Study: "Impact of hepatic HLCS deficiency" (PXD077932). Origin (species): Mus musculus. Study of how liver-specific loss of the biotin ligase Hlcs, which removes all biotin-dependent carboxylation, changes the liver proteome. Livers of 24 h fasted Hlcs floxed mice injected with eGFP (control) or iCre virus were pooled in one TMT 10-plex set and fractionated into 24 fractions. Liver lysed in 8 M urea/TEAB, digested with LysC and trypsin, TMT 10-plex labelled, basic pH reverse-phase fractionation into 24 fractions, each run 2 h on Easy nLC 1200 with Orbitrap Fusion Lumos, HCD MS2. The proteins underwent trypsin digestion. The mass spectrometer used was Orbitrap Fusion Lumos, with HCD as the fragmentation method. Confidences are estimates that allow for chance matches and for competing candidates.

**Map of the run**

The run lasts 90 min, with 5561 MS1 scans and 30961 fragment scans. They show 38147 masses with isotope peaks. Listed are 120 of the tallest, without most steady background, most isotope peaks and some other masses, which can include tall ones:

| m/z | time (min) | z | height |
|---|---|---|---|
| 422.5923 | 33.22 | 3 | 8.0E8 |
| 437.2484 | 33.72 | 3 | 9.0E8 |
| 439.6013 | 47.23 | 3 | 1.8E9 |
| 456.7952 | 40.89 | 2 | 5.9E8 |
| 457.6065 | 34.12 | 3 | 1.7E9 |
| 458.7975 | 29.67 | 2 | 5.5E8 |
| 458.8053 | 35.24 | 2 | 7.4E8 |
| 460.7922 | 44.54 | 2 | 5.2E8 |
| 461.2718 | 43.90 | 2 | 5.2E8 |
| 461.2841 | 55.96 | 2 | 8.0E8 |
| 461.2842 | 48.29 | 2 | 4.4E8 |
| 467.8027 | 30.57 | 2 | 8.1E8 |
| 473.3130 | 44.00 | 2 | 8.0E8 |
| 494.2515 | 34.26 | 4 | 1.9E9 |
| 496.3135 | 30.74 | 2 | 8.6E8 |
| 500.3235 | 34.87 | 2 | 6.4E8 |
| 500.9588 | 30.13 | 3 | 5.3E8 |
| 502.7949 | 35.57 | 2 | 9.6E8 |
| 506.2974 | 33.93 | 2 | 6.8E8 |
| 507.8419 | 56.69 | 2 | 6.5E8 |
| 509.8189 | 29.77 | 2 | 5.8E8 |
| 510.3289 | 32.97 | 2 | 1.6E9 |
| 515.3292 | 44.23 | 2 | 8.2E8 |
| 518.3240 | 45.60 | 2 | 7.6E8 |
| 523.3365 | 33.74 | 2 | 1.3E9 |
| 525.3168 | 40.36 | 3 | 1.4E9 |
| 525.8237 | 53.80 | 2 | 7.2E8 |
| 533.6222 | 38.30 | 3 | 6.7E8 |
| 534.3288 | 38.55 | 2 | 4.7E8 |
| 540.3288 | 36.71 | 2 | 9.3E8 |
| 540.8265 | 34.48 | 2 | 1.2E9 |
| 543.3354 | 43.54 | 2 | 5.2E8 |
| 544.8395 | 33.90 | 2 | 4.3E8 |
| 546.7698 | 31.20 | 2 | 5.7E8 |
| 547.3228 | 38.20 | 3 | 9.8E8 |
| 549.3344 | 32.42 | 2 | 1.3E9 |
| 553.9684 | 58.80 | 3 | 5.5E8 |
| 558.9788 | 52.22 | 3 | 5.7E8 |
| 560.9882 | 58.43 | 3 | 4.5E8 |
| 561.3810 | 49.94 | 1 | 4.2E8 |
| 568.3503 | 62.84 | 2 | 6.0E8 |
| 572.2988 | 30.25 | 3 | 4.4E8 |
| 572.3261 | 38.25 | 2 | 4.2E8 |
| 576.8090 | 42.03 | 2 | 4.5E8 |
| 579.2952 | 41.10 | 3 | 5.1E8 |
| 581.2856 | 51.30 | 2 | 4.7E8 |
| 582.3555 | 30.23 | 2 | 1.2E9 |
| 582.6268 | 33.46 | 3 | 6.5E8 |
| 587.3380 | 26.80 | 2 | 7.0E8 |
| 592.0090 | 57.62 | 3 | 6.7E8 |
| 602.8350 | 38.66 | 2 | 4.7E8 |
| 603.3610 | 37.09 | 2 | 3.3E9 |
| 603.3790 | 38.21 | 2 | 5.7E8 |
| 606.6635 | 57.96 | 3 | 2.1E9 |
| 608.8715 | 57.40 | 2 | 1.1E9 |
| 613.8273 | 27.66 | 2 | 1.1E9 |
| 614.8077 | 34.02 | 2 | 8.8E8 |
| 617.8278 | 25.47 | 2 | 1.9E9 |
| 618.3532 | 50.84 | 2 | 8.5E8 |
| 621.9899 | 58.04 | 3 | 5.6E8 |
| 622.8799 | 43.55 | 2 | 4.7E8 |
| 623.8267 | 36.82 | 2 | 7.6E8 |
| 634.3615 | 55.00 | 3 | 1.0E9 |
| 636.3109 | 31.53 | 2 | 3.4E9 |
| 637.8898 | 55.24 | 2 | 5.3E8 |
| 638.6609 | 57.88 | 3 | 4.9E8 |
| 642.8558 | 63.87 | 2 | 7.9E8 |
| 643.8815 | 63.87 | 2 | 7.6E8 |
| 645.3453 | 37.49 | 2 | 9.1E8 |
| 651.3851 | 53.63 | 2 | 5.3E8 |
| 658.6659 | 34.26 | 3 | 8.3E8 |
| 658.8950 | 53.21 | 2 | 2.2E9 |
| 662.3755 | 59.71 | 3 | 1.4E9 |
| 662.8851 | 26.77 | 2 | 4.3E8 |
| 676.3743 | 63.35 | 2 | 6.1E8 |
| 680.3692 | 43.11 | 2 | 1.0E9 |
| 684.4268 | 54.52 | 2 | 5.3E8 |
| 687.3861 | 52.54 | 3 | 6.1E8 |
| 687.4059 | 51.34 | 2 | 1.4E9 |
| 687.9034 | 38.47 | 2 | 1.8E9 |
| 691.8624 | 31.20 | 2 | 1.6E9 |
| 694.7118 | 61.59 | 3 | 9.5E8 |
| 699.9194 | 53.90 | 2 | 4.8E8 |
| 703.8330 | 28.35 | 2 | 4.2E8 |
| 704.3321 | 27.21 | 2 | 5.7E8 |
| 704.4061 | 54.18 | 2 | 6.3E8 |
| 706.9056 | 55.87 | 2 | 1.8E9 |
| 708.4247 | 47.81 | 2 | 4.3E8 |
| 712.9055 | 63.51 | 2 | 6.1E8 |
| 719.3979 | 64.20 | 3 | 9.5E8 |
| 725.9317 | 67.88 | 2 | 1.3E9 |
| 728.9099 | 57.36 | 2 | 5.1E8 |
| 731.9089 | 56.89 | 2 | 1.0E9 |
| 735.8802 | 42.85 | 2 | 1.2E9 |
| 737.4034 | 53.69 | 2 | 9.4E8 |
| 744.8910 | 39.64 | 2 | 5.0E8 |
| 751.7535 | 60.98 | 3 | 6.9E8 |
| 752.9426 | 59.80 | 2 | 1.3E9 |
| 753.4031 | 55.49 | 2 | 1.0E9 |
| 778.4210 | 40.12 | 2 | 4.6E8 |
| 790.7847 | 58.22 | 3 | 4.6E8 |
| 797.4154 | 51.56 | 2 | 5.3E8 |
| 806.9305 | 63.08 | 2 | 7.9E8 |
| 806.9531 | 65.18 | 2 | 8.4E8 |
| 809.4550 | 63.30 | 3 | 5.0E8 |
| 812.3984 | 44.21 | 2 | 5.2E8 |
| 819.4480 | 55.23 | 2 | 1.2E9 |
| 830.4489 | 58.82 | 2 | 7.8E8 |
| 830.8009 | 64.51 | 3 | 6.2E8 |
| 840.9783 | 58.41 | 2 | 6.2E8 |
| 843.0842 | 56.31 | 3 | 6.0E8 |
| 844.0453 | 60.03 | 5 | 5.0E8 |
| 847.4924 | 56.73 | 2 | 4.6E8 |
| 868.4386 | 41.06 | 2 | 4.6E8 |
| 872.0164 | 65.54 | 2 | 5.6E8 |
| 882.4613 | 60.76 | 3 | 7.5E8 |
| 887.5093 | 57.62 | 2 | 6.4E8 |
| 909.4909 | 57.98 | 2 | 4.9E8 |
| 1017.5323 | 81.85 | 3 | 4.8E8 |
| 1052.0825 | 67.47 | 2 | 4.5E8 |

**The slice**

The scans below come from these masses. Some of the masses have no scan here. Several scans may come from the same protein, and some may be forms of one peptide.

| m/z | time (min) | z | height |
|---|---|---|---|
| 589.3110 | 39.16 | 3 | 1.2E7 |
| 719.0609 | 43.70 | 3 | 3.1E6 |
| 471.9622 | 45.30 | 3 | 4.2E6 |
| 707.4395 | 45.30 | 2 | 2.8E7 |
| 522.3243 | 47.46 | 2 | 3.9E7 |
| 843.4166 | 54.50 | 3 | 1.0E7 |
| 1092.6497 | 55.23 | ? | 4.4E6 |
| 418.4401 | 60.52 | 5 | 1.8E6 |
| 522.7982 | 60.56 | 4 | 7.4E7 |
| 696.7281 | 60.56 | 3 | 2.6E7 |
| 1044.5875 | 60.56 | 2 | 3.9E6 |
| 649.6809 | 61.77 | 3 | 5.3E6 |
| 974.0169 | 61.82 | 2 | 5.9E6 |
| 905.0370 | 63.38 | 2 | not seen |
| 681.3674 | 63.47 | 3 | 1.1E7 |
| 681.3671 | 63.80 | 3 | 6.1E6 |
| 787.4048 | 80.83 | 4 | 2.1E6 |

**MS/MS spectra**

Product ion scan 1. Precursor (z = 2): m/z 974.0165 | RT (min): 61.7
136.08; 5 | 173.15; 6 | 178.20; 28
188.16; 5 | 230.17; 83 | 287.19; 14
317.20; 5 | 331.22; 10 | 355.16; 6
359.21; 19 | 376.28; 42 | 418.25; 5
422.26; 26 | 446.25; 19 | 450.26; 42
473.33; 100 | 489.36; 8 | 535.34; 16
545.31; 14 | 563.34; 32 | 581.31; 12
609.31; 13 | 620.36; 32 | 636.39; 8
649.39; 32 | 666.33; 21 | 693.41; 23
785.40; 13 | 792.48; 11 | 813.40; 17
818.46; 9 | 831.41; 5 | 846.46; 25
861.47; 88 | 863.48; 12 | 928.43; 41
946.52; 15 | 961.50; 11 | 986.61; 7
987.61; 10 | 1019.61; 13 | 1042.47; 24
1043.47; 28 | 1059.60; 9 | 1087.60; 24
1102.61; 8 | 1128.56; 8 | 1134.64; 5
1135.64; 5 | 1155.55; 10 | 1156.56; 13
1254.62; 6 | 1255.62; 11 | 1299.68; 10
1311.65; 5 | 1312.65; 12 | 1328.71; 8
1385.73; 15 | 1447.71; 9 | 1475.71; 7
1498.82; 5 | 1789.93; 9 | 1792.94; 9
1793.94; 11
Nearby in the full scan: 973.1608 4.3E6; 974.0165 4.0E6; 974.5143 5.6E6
Fragment ions:
- 376.28: y1 +K[TMT6plex]
- 473.33: y2 +P
- 636.39: y3 +Y
- 693.41: y4 +G
- 792.48: y5 +V
- 1019.61: y7 +NI
- 1134.64: y8 +N[Deamidated]
- 359.21: b1 +[TMT6plex]-E
- 446.25: b2 +S
- 609.31: b3 +Y
- 666.33: b4 +G
- 813.40: b5 +F
- 928.43: b6 +N[Deamidated]
- 1042.47: b7 +N
- 1155.55: b8 +I
- 1254.62: b9 +V
- 1311.65: b10 +G
- 331.22: a1
- 418.25: a2
- 581.31: a3
- 785.40: a5
- 136.08: imm. Y
- 230.17: whole tag
- 1043.47: b7 13C
- 1135.64: y8 13C
- 1156.56: b8 13C
Sequences that fit:
* [TMT6plex]-ESYGFN[Deamidated]NIVGYPK[TMT6plex] (firm, 99%)

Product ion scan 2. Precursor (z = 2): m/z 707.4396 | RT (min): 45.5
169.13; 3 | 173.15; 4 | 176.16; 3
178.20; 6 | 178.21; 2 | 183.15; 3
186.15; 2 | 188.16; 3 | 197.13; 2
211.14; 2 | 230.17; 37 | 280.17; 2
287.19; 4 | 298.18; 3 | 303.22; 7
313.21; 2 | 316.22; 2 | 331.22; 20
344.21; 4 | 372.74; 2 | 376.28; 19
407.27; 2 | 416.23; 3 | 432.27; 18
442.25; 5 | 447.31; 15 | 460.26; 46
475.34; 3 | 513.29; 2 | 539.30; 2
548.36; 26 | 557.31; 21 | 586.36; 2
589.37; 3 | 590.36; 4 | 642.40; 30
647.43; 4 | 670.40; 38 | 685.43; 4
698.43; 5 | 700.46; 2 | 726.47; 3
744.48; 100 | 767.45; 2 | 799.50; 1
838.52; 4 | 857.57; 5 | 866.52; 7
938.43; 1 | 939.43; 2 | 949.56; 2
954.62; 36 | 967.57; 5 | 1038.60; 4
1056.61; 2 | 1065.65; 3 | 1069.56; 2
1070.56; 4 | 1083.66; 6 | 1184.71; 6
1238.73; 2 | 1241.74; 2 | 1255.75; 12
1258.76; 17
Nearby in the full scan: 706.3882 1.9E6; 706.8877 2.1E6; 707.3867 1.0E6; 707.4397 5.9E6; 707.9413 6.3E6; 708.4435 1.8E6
Fragment ions:
- 376.28: y1 +K[TMT6plex]
- 447.31: y2 +A
- 548.36: y3 +T
- 647.43: y4 +V
- 744.48: y5 +P
- 372.74: y5++
- 857.57: y6 +I
- 954.62: y7 +P
- 1083.66: y8 +E
- 331.22: b1 +[TMT6plex]-T
- 460.26: b2 +E
- 557.31: b3 +P
- 670.40: b4 +I
- 767.45: b5 +P
- 866.52: b6 +V
- 967.57: b7 +T
- 1038.60: b8 +A
- 726.47: y5-H2O
- 1065.65: y8-H2O
- 442.25: b2-H2O
- 539.30: b3-H2O
- 949.56: b7-H2O
- 303.22: a1
- 432.27: a2
- 642.40: a4
- 838.52: a6
- 698.43: p-H2O++
- 169.13: internal PV-CO
- 183.15: internal PI-CO
- 197.13: internal PV
- 211.14: internal PI
- 280.17: internal PVT-H2O
- 298.18: internal PVT
- 407.27: internal PIPV
- 230.17: whole tag
Sequences that fit:
* [TMT6plex]-TEPIPVTAK[TMT6plex] (firm, 99%)

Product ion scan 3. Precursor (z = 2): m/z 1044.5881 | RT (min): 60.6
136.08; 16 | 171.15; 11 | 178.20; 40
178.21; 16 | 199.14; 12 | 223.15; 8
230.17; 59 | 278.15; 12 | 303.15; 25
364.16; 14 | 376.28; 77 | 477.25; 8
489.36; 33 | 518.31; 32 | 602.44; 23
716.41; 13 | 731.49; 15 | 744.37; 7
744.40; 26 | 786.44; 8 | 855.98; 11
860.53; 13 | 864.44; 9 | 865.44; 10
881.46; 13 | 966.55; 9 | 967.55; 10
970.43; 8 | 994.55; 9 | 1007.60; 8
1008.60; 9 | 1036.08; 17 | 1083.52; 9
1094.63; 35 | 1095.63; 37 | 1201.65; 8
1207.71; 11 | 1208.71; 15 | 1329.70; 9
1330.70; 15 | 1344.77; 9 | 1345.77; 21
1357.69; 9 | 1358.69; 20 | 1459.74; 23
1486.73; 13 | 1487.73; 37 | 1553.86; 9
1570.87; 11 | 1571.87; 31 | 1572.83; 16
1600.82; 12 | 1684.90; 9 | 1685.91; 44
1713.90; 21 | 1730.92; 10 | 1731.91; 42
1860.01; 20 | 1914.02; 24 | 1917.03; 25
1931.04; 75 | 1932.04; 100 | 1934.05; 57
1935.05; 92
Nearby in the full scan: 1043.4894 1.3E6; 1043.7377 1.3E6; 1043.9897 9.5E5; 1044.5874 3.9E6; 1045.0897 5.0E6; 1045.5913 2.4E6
Fragment ions:
- 376.28: y1 +K[TMT6plex]
- 489.36: y2 +L
- 602.44: y3 +L
- 731.49: y4 +E
- 860.53: y5 +E
- 1007.60: y6 +F
- 1094.63: y7 +S
- 1207.71: y8 +I
- 1344.77: y9 +H
- 1570.87: y11 +PE
- 199.14: b2 +VV
- 518.31: b4 +YR
- 744.40: b6 +PE
- 881.46: b7 +H
- 994.55: b8 +I
- 1357.69: b11 +SFE
- 1486.73: b12 +E
- 864.44: b7-NH3
- 171.15: a2
- 716.41: a6
- 966.55: a8
- 1329.70: a11
- 1036.08: p-NH3++
- 364.16: internal PEH
- 477.25: internal PEHI
- 136.08: imm. Y
- 230.17: whole tag
- 865.44: b7-NH3 13C
- 967.55: a8 13C
- 1008.60: y6 13C
- 1095.63: y7 13C
- 1208.71: y8 13C
Sequences that fit:
* VVYRPEHISFEELLK[TMT6plex] (firm, 99%)

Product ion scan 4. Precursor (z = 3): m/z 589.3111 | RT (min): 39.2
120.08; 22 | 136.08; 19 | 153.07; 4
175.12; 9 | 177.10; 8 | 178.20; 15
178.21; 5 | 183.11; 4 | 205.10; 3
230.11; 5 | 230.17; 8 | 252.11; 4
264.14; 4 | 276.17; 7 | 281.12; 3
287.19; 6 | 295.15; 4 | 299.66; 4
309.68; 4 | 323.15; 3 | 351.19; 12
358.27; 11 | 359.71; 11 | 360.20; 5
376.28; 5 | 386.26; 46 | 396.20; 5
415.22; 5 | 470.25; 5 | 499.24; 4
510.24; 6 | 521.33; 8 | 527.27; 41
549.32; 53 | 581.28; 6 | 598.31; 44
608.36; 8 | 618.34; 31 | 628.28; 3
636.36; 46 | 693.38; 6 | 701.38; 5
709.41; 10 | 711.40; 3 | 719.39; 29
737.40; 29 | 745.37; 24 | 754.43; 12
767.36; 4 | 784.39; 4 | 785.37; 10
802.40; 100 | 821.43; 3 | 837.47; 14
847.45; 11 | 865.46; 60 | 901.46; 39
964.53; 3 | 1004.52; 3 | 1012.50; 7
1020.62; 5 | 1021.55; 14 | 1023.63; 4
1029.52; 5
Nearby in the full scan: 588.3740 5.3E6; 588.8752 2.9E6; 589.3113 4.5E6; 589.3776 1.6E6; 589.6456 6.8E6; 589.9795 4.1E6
Fragment ions:
- 175.12: y1 +R
- 276.17: y2 +T
- 470.25: y4 +GH
- 527.27: y5 +G
- 264.14: y5++
- 598.31: y6 +A
- 299.66: y6++
- 745.37: y7 +F
- 802.40: y8 +G
- 901.46: y9 +V
- 1029.52: y10 +Q
- 287.19: b1 +[TMT6plex]-G
- 386.26: b2 +V
- 549.32: b3 +Y
- 636.36: b4 +S
- 737.40: b5 +T
- 865.46: b6 +Q
- 964.53: b7 +V
- 1021.55: b8 +G
- 396.20: y3-NH3
- 510.24: y5-NH3
- 581.28: y6-NH3
- 784.39: y8-H2O
- 785.37: y8-NH3
- 1012.50: y10-NH3
- 618.34: b4-H2O
- 719.39: b5-H2O
- 847.45: b6-H2O
- 1004.52: b8-NH3
- 358.27: a2
- 521.33: a3
- 608.36: a4
- 709.41: a5
- 837.47: a6
- 177.10: internal GF-CO
- 205.10: internal GF
- 230.11: internal TQ
- 252.11: internal GGH
- 323.15: internal AGGH
- 120.08: imm. F
- 136.08: imm. Y
- 230.17: whole tag
Sequences that fit:
* [TMT6plex]-GVYSTQVGFAGGHTR (firm, 99%)

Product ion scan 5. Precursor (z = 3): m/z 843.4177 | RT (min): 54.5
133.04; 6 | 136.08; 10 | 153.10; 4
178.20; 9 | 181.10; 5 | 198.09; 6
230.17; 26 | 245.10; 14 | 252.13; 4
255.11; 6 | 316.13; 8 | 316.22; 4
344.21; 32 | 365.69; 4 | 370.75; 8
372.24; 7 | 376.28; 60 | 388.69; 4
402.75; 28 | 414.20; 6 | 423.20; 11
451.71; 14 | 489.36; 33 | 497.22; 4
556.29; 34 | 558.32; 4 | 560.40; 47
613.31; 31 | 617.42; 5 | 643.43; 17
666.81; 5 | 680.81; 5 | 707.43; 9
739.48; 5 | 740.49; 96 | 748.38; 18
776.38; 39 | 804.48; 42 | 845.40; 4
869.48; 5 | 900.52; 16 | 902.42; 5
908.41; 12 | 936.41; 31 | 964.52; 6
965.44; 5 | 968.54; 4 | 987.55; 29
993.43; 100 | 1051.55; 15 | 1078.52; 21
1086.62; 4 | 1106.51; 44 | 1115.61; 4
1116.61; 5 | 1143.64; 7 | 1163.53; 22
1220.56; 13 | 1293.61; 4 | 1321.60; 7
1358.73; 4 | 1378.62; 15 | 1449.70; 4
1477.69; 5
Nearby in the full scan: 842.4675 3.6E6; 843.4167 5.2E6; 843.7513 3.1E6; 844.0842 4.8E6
Fragment ions:
- 376.28: y1 +K[TMT6plex]
- 489.36: y2 +I
- 560.40: y3 +A
- 707.43: y4 +M[Oxidation]
- 804.48: y5 +P
- 402.75: y5++
- 964.52: y6 +C[Carbamidomethyl]
- 1051.55: y7 +S
- 344.21: b1 +[TMT6plex]-N
- 556.29: b3 +PD
- 613.31: b4 +G
- 776.38: b5 +Y
- 936.41: b6 +C[Carbamidomethyl]
- 993.43: b7 +G
- 1106.51: b8 +L
- 1163.53: b9 +G
- 1220.56: b10 +G
- 1321.60: b11 +T
- 1378.62: b12 +G
- 1477.69: b13 +V
- 643.43: y4-CH4SO
- 740.49: y5-CH4SO
- 370.75: y5-CH4SO++
- 900.52: y6-CH4SO
- 987.55: y7-CH4SO
- 1086.62: y8-CH4SO
- 1143.64: y9-CH4SO
- 1358.73: y12-CH4SO
- 316.22: a1
- 748.38: a5
- 908.41: a6
- 965.44: a7
- 1078.52: a8
- 1293.61: a11
- 1449.70: a13
- 245.10: internal PM[Oxidation]
- 316.13: internal PM[Oxidation]A
- 133.04: imm. C(cam)
- 136.08: imm. Y
- 230.17: whole tag
Sequences that fit:
* [TMT6plex]-NPDGYC[Carbamidomethyl]GLGGTGVSC[Carbamidomethyl]PM[Oxidation]AIK[TMT6plex] (firm, 99%)

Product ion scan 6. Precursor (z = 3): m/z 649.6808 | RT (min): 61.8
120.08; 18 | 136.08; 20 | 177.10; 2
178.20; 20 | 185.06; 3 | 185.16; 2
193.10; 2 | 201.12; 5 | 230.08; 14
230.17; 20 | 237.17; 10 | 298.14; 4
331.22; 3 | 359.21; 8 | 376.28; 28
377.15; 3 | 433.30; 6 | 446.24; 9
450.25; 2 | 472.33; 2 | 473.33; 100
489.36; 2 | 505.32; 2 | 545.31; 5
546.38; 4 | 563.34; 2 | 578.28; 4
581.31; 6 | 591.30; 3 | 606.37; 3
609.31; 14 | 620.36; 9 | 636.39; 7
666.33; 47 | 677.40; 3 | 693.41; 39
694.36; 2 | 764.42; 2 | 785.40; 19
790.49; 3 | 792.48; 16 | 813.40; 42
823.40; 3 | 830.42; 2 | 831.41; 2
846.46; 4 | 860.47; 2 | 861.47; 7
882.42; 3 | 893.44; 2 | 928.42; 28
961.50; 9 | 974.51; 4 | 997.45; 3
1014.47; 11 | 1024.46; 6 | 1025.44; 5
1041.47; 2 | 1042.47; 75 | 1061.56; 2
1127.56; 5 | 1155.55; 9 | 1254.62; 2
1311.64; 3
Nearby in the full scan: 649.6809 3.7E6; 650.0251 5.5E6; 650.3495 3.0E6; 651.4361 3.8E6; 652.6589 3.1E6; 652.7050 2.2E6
The same neutral mass as scan 1, in a different charge state and at about the same time. Recurring here: that scan's b8, b9, b10, y1, y2, y3, y4 and y5.
Fragment ions:
- 376.28: y1 +K[TMT6plex]
- 473.33: y2 +P
- 237.17: y2++
- 636.39: y3 +Y
- 693.41: y4 +G
- 792.48: y5 +V
- 359.21: b1 +[TMT6plex]-E
- 446.24: b2 +S
- 609.31: b3 +Y
- 666.33: b4 +G
- 813.40: b5 +F
- 928.42: b6 +N[Deamidated]
- 1042.47: b7 +N
- 1155.55: b8 +I
- 1254.62: b9 +V
- 1311.64: b10 +G
- 591.30: b3-H2O
- 1024.46: b7-H2O
- 1025.44: b7-NH3
- 331.22: a1
- 581.31: a3
- 785.40: a5
- 1014.47: a7
- 1127.56: a8
- 230.08: internal N[Deamidated]N
- 377.15: internal FN[Deamidated]N
- 120.08: imm. F
- 136.08: imm. Y
- 230.17: whole tag
Sequences that fit:
* [TMT6plex]-ESYGFN[Deamidated]NIVGYPK[TMT6plex] (good, 95%)
* [TMT6plex]-ESYGFNN[Deamidated]IVGYPK[TMT6plex] (speculative, 5%)

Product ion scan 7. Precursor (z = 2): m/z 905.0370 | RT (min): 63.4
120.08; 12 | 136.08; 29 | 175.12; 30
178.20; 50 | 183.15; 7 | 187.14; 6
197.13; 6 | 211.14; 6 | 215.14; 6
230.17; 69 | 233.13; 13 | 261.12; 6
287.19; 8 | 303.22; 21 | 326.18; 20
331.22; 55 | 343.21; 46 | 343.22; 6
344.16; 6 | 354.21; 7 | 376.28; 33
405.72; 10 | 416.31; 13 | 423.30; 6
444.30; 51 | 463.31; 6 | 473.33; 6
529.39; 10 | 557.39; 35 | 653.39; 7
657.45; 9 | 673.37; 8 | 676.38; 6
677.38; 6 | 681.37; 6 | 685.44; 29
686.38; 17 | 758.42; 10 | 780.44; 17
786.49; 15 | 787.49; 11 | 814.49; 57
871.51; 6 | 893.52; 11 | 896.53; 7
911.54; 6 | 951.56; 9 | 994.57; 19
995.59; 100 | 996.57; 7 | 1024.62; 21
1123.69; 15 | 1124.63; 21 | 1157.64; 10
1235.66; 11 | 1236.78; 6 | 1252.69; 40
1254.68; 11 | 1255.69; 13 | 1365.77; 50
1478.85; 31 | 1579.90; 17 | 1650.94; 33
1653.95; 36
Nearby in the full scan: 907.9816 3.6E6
Fragment ions:
- 175.12: y1 +R
- 343.21: y3 +PA
- 686.38: y6 +LTE
- 995.59: y9 +PLV
- 1124.63: y10 +E
- 1252.69: y11 +Q
- 1365.77: y12 +I
- 1478.85: y13 +I
- 331.22: b1 +[TMT6plex]-T
- 444.30: b2 +I
- 557.39: b3 +I
- 685.44: b4 +Q
- 814.49: b5 +E
- 911.54: b6 +P
- 1024.62: b7 +L
- 1123.69: b8 +V
- 1236.78: b9 +L
- 326.18: y3-NH3
- 1235.66: y11-NH3
- 893.52: b6-H2O
- 303.22: a1
- 416.31: a2
- 529.39: a3
- 657.45: a4
- 786.49: a5
- 896.53: p-NH3++
- 183.15: internal PL-CO
- 187.14: internal LT-CO
- 197.13: internal LT-H2O
- 211.14: internal PL
- 215.14: internal LT
- 423.30: internal PLVL
- 653.39: internal PLVLTE
- 230.17: whole tag
Sequences that fit:
* [TMT6plex]-TIIQEPLVLTEPAR (firm, 99%)

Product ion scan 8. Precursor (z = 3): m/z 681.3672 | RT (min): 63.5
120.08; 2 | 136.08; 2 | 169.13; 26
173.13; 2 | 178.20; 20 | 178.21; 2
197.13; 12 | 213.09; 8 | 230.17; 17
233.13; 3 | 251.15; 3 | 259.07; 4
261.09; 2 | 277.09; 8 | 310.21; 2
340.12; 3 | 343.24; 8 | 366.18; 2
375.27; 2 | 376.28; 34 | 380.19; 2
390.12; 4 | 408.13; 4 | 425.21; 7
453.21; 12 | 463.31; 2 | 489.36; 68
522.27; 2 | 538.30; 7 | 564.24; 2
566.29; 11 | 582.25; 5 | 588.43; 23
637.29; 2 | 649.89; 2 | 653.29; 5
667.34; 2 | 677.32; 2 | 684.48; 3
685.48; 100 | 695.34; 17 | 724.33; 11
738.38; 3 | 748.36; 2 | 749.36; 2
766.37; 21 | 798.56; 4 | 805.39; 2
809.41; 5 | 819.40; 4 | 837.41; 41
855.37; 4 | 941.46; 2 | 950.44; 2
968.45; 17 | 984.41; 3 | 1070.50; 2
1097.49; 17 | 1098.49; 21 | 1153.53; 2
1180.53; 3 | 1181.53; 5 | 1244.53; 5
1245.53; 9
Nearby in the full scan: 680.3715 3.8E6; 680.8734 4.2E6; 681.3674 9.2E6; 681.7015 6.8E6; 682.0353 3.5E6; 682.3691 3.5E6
Fragment ions:
- 376.28: y1 +K[TMT6plex]
- 489.36: y2 +L
- 588.43: y3 +V
- 685.48: y4 +P
- 343.24: y4++
- 798.56: y5 +I
- 453.21: b4
- 566.29: b5 +L
- 695.34: b6 +E
- 766.37: b7 +A
- 837.41: b8 +A
- 968.45: b9 +M
- 1097.49: b10 +E
- 1244.53: b11 +M[Oxidation]
- 677.32: b6-H2O
- 748.36: b7-H2O
- 819.40: b8-H2O
- 950.44: b9-H2O
- 1180.53: b11-CH4SO
- 173.13: a2
- 425.21: a4
- 538.30: a5
- 667.34: a6
- 738.38: a7
- 809.41: a8
- 169.13: internal PV-CO
- 197.13: internal PV
- 251.15: internal HL
- 259.07: internal EM[Oxidation]-H2O
- 261.09: internal ME
- 277.09: internal EM[Oxidation]
- 310.21: internal IPV
- 340.12: internal SDH
- 366.18: internal DHL
- 380.19: internal HLE
- 390.12: internal MEM[Oxidation]-H2O
- 408.13: internal MEM[Oxidation]
- 230.17: whole tag
- 1098.49: b10 13C
Sequences that fit:
* ISDHLEAAMEM[Oxidation]IPVLK[TMT6plex] (firm, 99%)

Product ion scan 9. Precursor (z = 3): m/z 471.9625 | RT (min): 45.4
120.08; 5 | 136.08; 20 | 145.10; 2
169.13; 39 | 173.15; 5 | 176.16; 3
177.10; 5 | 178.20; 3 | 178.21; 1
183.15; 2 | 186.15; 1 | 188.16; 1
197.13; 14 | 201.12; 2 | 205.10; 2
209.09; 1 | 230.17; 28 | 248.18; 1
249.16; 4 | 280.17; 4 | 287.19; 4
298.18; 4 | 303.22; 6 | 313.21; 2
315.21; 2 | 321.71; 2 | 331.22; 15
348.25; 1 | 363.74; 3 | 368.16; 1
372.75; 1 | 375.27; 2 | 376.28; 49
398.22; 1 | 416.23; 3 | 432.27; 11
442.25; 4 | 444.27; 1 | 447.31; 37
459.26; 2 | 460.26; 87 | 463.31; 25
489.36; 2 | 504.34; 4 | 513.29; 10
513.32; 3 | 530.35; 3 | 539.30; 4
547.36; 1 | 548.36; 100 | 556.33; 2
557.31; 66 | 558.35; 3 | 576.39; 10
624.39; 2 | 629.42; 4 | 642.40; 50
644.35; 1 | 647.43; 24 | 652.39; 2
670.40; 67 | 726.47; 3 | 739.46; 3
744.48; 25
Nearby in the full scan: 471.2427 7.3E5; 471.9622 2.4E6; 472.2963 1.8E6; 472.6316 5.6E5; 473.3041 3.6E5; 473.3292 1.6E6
Same neutral mass as scan 2, at another charge and at about the same time. The peaks in common include that scan's b3, b4, y1, y2, y3, y4, y5 and y5++.
Fragment ions:
- 376.28: y1 +K[TMT6plex]
- 447.31: y2 +A
- 548.36: y3 +T
- 647.43: y4 +V
- 744.48: y5 +P
- 372.75: y5++
- 331.22: b1 +[TMT6plex]-T
- 460.26: b2 +E
- 557.31: b3 +P
- 670.40: b4 +I
- 530.35: y3-H2O
- 629.42: y4-H2O
- 315.21: y4-H2O++
- 726.47: y5-H2O
- 363.74: y5-H2O++
- 442.25: b2-H2O
- 539.30: b3-H2O
- 652.39: b4-H2O
- 303.22: a1
- 432.27: a2
- 642.40: a4
- 169.13: internal PV-CO
- 197.13: internal PV
- 201.12: internal VT
- 280.17: internal PVT-H2O
- 298.18: internal PVT
- 230.17: whole tag
Sequences that fit:
* [TMT6plex]-TEPIPVTAK[TMT6plex] (firm, 99%)

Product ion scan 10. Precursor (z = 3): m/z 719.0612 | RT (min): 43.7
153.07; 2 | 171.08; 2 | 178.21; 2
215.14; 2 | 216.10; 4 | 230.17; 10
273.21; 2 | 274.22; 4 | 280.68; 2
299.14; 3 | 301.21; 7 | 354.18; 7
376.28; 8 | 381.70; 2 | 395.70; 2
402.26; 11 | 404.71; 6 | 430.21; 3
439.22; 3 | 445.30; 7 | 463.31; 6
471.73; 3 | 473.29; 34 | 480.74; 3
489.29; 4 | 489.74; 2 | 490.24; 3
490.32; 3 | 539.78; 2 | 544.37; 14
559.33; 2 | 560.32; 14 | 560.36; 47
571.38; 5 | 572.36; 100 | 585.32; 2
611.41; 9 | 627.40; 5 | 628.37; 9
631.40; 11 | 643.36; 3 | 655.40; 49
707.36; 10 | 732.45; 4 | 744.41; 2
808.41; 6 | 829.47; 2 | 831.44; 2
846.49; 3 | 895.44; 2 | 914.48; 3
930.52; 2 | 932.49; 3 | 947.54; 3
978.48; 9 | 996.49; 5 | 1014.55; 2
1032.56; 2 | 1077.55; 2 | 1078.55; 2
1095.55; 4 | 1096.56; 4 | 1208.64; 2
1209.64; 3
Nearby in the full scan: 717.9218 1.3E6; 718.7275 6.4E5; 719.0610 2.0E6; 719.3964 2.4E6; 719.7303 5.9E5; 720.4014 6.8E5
Fragment ions:
- 376.28: y1 +K[TMT6plex]
- 463.31: y2 +S
- 560.36: y3 +P
- 280.68: y3++
- 631.40: y4 +A
- 732.45: y5 +T
- 846.49: y6 +N
- 947.54: y7 +T
- 489.29: b3 +[TMT6plex]-STA
- 560.32: b4 +A
- 707.36: b5 +M[Oxidation]
- 808.41: b6 +T
- 895.44: b7 +S
- 996.49: b8 +T
- 1095.55: b9 +V
- 1208.64: b10 +L
- 445.30: y2-H2O
- 829.47: y6-NH3
- 930.52: y7-NH3
- 643.36: b5-CH4SO
- 744.41: b6-CH4SO
- 831.44: b7-CH4SO
- 932.49: b8-CH4SO
- 978.48: b8-H2O
- 1077.55: b9-H2O
- 230.17: whole tag
- 1096.56: b9 13C
- 1209.64: b10 13C
Sequences that fit:
* [TMT6plex]-STAAM[Oxidation]TSTVLTNTAPSK[TMT6plex] (firm, 99%)

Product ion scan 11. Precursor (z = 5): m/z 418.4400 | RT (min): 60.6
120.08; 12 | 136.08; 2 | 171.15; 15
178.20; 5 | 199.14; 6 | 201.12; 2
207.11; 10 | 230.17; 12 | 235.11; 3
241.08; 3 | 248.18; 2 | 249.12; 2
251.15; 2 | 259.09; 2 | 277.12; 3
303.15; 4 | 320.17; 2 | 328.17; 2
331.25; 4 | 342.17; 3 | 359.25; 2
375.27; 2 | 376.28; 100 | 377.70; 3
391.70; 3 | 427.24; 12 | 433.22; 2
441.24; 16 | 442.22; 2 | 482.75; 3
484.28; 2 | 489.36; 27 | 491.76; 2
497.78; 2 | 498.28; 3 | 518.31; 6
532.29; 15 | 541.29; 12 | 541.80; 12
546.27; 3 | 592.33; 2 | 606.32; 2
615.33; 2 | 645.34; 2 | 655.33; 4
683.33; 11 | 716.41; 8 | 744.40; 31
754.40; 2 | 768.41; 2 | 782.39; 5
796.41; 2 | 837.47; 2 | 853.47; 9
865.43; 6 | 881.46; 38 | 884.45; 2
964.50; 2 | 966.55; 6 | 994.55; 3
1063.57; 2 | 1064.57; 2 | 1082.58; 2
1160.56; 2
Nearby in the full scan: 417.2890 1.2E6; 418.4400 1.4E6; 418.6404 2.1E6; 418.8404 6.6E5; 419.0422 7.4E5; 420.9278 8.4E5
Same neutral mass as scan 3, at another charge and at about the same time. Recurring here: scan 3's b2, b4, b6, b7, b8, y1 and y2.
Fragment ions:
- 376.28: y1 +K[TMT6plex]
- 489.36: y2 +L
- 199.14: b2 +VV
- 518.31: b4 +YR
- 744.40: b6 +PE
- 881.46: b7 +H
- 441.24: b7++
- 994.55: b8 +I
- 497.78: b8++
- 541.29: b9++ +S
- 359.25: y1-NH3
- 1063.57: b9-H2O
- 532.29: b9-H2O++
- 171.15: a2
- 716.41: a6
- 853.47: a7
- 966.55: a8
- 201.12: internal IS
- 207.11: internal SF-CO
- 235.11: internal SF
- 241.08: internal EE-H2O
- 249.12: internal FE-CO
- 251.15: internal HI
- 259.09: internal EE
- 277.12: internal FE
- 320.17: internal YR
- 546.27: internal YRPE
- 120.08: imm. F
- 136.08: imm. Y
- 230.17: whole tag
- 541.80: b9++ 13C
- 1064.57: b9-H2O 13C
Sequences that fit:
* VVYRPEHISFEELLK[TMT6plex] (firm, 99%)

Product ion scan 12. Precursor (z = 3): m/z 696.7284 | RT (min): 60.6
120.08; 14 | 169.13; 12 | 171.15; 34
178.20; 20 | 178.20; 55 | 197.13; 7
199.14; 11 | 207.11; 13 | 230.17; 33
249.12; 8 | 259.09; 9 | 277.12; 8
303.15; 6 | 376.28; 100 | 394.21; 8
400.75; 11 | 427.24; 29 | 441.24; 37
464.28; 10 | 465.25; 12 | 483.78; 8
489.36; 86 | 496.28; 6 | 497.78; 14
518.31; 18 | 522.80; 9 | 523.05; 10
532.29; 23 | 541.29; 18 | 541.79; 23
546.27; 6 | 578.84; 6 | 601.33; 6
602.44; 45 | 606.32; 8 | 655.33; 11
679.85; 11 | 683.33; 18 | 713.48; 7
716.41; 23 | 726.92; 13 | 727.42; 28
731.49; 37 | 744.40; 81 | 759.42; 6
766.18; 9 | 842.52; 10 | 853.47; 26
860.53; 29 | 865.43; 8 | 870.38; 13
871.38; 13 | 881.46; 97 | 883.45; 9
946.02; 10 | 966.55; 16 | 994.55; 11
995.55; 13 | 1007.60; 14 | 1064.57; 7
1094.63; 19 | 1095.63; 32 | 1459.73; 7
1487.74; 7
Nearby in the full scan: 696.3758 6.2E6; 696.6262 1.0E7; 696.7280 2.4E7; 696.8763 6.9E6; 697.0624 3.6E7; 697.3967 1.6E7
Same neutral mass as scan 11, in a different charge state and at about the same time. Shared peaks include scan 11's b6, b7, b7++, b8, b8++, b9++, y1 and y2.
Fragment ions:
- 376.28: y1 +K[TMT6plex]
- 489.36: y2 +L
- 602.44: y3 +L
- 731.49: y4 +E
- 860.53: y5 +E
- 1007.60: y6 +F
- 1094.63: y7 +S
- 199.14: b2 +VV
- 518.31: b4 +YR
- 744.40: b6 +PE
- 881.46: b7 +H
- 441.24: b7++
- 994.55: b8 +I
- 497.78: b8++
- 541.29: b9++ +S
- 713.48: y4-H2O
- 842.52: y5-H2O
- 532.29: b9-H2O++
- 171.15: a2
- 716.41: a6
- 853.47: a7
- 966.55: a8
- 249.12: internal FE-CO
- 259.09: internal EE
- 277.12: internal FE
- 546.27: internal YRPE
- 120.08: imm. F
- 230.17: whole tag
- 541.79: b9++ 13C
Sequences that fit:
* VVYRPEHISFEELLK[TMT6plex] (firm, 99%)

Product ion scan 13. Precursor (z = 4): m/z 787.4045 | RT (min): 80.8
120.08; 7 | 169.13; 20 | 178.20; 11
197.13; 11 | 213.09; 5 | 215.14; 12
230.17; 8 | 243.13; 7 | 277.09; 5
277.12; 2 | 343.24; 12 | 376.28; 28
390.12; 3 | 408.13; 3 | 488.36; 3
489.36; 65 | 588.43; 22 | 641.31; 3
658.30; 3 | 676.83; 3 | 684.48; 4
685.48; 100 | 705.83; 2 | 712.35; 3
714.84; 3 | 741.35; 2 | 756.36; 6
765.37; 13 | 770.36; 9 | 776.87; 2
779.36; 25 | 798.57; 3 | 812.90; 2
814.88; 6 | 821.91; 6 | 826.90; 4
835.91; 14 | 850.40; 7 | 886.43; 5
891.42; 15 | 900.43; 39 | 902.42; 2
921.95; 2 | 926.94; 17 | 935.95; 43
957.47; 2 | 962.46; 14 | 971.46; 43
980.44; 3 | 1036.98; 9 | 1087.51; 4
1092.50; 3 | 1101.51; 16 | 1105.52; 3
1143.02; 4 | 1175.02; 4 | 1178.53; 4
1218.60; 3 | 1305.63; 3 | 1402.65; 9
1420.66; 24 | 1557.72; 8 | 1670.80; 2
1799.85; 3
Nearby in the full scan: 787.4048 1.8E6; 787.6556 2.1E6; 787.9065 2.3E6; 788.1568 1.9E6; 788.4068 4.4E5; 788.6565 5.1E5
Relative to scan 8, this peptide measures about 1104.51 Da heavier. The peaks in common include that scan's y1, y2, y3, y4, y4++ and y5. Shifted by that mass: scan 8's b4 to 1557.72 (b13 here), b5 to 1670.80 (b14 here), b6 to 1799.85 (b15 here).
Fragment ions:
- 376.28: y1 +K[TMT6plex]
- 489.36: y2 +L
- 588.43: y3 +V
- 685.48: y4 +P
- 343.24: y4++
- 798.57: y5 +I
- 243.13: b2 +EL
- 1105.52: b9
- 1218.60: b10 +I
- 1305.63: b11 +S
- 1420.66: b12 +D
- 1557.72: b13 +H
- 779.36: b13++
- 1670.80: b14 +L
- 835.91: b14++
- 1799.85: b15 +E
- 900.43: b15++
- 935.95: b16++ +A
- 971.46: b17++ +A
- 1036.98: b18++ +M
- 1101.51: b19++ +E
- 1175.02: b20++ +M[Oxidation]
- 1087.51: b9-H2O
- 1402.65: b12-H2O
- 770.36: b13-H2O++
- 826.90: b14-H2O++
- 891.42: b15-H2O++
- 926.94: b16-H2O++
- 962.46: b17-H2O++
- 1092.50: b19-H2O++
- 215.14: a2
- 169.13: internal PV-CO
- 197.13: internal PV
- 277.09: internal EM[Oxidation]
- 277.12: internal FE
- 390.12: internal MEM[Oxidation]-H2O
- 408.13: internal MEM[Oxidation]
- 120.08: imm. F
- 230.17: whole tag
Sequences that fit:
* ELFESDLDRISDHLEAAMEM[Oxidation]IPVLK[TMT6plex] (firm, 99%)

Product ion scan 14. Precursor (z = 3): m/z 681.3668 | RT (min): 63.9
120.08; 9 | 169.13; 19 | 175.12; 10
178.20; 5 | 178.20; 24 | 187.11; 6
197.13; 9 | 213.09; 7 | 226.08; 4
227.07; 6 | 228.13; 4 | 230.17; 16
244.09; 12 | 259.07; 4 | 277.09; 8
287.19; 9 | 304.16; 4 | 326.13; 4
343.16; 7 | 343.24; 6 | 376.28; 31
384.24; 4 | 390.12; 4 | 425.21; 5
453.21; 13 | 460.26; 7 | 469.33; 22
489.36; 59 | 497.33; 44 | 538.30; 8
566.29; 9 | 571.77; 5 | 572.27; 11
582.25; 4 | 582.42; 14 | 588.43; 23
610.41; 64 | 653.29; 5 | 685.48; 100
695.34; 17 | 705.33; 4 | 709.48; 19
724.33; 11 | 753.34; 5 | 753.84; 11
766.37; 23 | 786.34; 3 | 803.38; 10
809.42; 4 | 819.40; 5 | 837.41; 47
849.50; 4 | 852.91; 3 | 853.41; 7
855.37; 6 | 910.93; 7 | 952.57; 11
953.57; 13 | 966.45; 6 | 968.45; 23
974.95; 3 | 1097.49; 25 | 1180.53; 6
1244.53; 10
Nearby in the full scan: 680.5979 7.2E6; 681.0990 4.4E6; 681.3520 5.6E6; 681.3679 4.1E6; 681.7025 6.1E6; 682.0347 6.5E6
The same precursor as scan 8 and at about the same time. Shared peaks include that scan's b9, b10, b11, y1, y2, y3, y4 and y4++.
Fragment ions:
- 376.28: y1 +K[TMT6plex]
- 489.36: y2 +L
- 588.43: y3 +V
- 685.48: y4 +P
- 343.24: y4++
- 453.21: b4
- 566.29: b5 +L
- 695.34: b6 +E
- 766.37: b7 +A
- 837.41: b8 +A
- 968.45: b9 +M
- 1097.49: b10 +E
- 1244.53: b11 +M[Oxidation]
- 819.40: b8-H2O
- 1180.53: b11-CH4SO
- 425.21: a4
- 538.30: a5
- 809.42: a8
- 169.13: internal PV-CO
- 197.13: internal PV
- 259.07: internal EM[Oxidation]-H2O
- 277.09: internal EM[Oxidation]
- 230.17: whole tag
Sequences that fit:
* ISDHLEAAMEM[Oxidation]IPVLK[TMT6plex] (firm, 99%)

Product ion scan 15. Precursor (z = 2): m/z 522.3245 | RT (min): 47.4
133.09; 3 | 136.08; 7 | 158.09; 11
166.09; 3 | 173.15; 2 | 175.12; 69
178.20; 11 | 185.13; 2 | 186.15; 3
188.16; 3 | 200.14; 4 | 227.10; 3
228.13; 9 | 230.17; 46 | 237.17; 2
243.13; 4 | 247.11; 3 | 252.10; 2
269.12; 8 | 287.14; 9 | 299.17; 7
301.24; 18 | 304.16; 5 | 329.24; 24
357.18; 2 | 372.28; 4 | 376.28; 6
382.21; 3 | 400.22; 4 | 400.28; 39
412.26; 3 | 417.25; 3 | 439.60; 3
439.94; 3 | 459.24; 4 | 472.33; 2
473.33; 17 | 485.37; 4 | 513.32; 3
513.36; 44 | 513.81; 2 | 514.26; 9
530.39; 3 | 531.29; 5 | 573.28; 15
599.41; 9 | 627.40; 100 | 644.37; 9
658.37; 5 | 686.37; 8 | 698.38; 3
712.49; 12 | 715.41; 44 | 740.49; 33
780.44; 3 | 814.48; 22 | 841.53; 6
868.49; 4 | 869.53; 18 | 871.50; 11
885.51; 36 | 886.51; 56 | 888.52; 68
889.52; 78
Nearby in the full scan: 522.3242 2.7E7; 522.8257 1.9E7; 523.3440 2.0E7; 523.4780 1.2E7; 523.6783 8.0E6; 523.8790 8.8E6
Fragment ions:
- 175.12: y1 +R
- 304.16: y2 +E
- 417.25: y3 +L
- 531.29: y4 +N
- 644.37: y5 +L
- 715.41: y6 +A
- 329.24: b1 +[TMT6plex]-V
- 400.28: b2 +A
- 513.36: b3 +L
- 627.40: b4 +N
- 740.49: b5 +L
- 869.53: b6 +E
- 158.09: y1-NH3
- 287.14: y2-NH3
- 400.22: y3-NH3
- 514.26: y4-NH3
- 698.38: y6-NH3
- 301.24: a1
- 372.28: a2
- 485.37: a3
- 599.41: a4
- 712.49: a5
- 841.53: a6
- 513.32: p-H2O++
- 513.81: p-NH3++
- 185.13: internal AL
- 200.14: internal LN-CO
- 228.13: internal LN
- 243.13: internal LE
- 299.17: internal ALN
- 357.18: internal NLE
- 412.26: internal ALNL
- 230.17: whole tag
Sequences that fit:
* [TMT6plex]-VALNLER (firm, 99%)

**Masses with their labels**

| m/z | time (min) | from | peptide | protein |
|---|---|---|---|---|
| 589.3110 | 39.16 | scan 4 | [TMT6plex]-GVYSTQVGFAGGHTR | Msra |
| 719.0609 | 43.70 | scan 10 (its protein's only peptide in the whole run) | [TMT6plex]-STAAM[Oxidation]TSTVLTNTAPSK[TMT6plex] | Mavs (rests on one peptide) |
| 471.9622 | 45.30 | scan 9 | [TMT6plex]-TEPIPVTAK[TMT6plex] | Msra |
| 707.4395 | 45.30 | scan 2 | [TMT6plex]-TEPIPVTAK[TMT6plex] | Msra |
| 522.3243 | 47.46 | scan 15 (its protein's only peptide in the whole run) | [TMT6plex]-VALNLER | Spryd4 (rests on one peptide) |
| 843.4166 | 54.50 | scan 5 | [TMT6plex]-NPDGYC[Carbamidomethyl]GLGGTGVSC[Carbamidomethyl]PM[Oxidation]AIK[TMT6plex] | Msra |
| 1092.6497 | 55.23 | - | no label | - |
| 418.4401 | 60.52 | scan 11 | VVYRPEHISFEELLK[TMT6plex] | Msra |
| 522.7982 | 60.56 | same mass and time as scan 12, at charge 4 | VVYRPEHISFEELLK[TMT6plex] | Msra |
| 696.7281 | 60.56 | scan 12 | VVYRPEHISFEELLK[TMT6plex] | Msra |
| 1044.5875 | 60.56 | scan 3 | VVYRPEHISFEELLK[TMT6plex] | Msra |
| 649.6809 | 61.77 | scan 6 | [TMT6plex]-ESYGFN[Deamidated]NIVGYPK[TMT6plex] (site uncertain) | Dmgdh |
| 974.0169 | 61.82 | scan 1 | [TMT6plex]-ESYGFN[Deamidated]NIVGYPK[TMT6plex] | Dmgdh |
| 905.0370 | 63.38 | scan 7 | [TMT6plex]-TIIQEPLVLTEPAR | Dmgdh |
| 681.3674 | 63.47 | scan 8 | ISDHLEAAMEM[Oxidation]IPVLK[TMT6plex] | Dmgdh |
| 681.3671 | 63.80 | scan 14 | ISDHLEAAMEM[Oxidation]IPVLK[TMT6plex] | Dmgdh |
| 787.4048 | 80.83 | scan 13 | ELFESDLDRISDHLEAAMEM[Oxidation]IPVLK[TMT6plex] | Dmgdh |

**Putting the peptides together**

- Scans 1, 6, 7, 8, 13 and 14: 4 peptides of Dimethylglycine dehydrogenase, mitochondrial (Dmgdh, Q9DBT9). These scans cover residues 329-353, 440-452 and 834-847 of its 869 residues.
- Scans 2, 3, 4, 5, 9, 11 and 12: 4 peptides of Mitochondrial peptide methionine sulfoxide reductase (Msra, Q9D6Y7). These scans cover residues 39-47, 85-99, 119-133 and 213-232 of its 233 residues.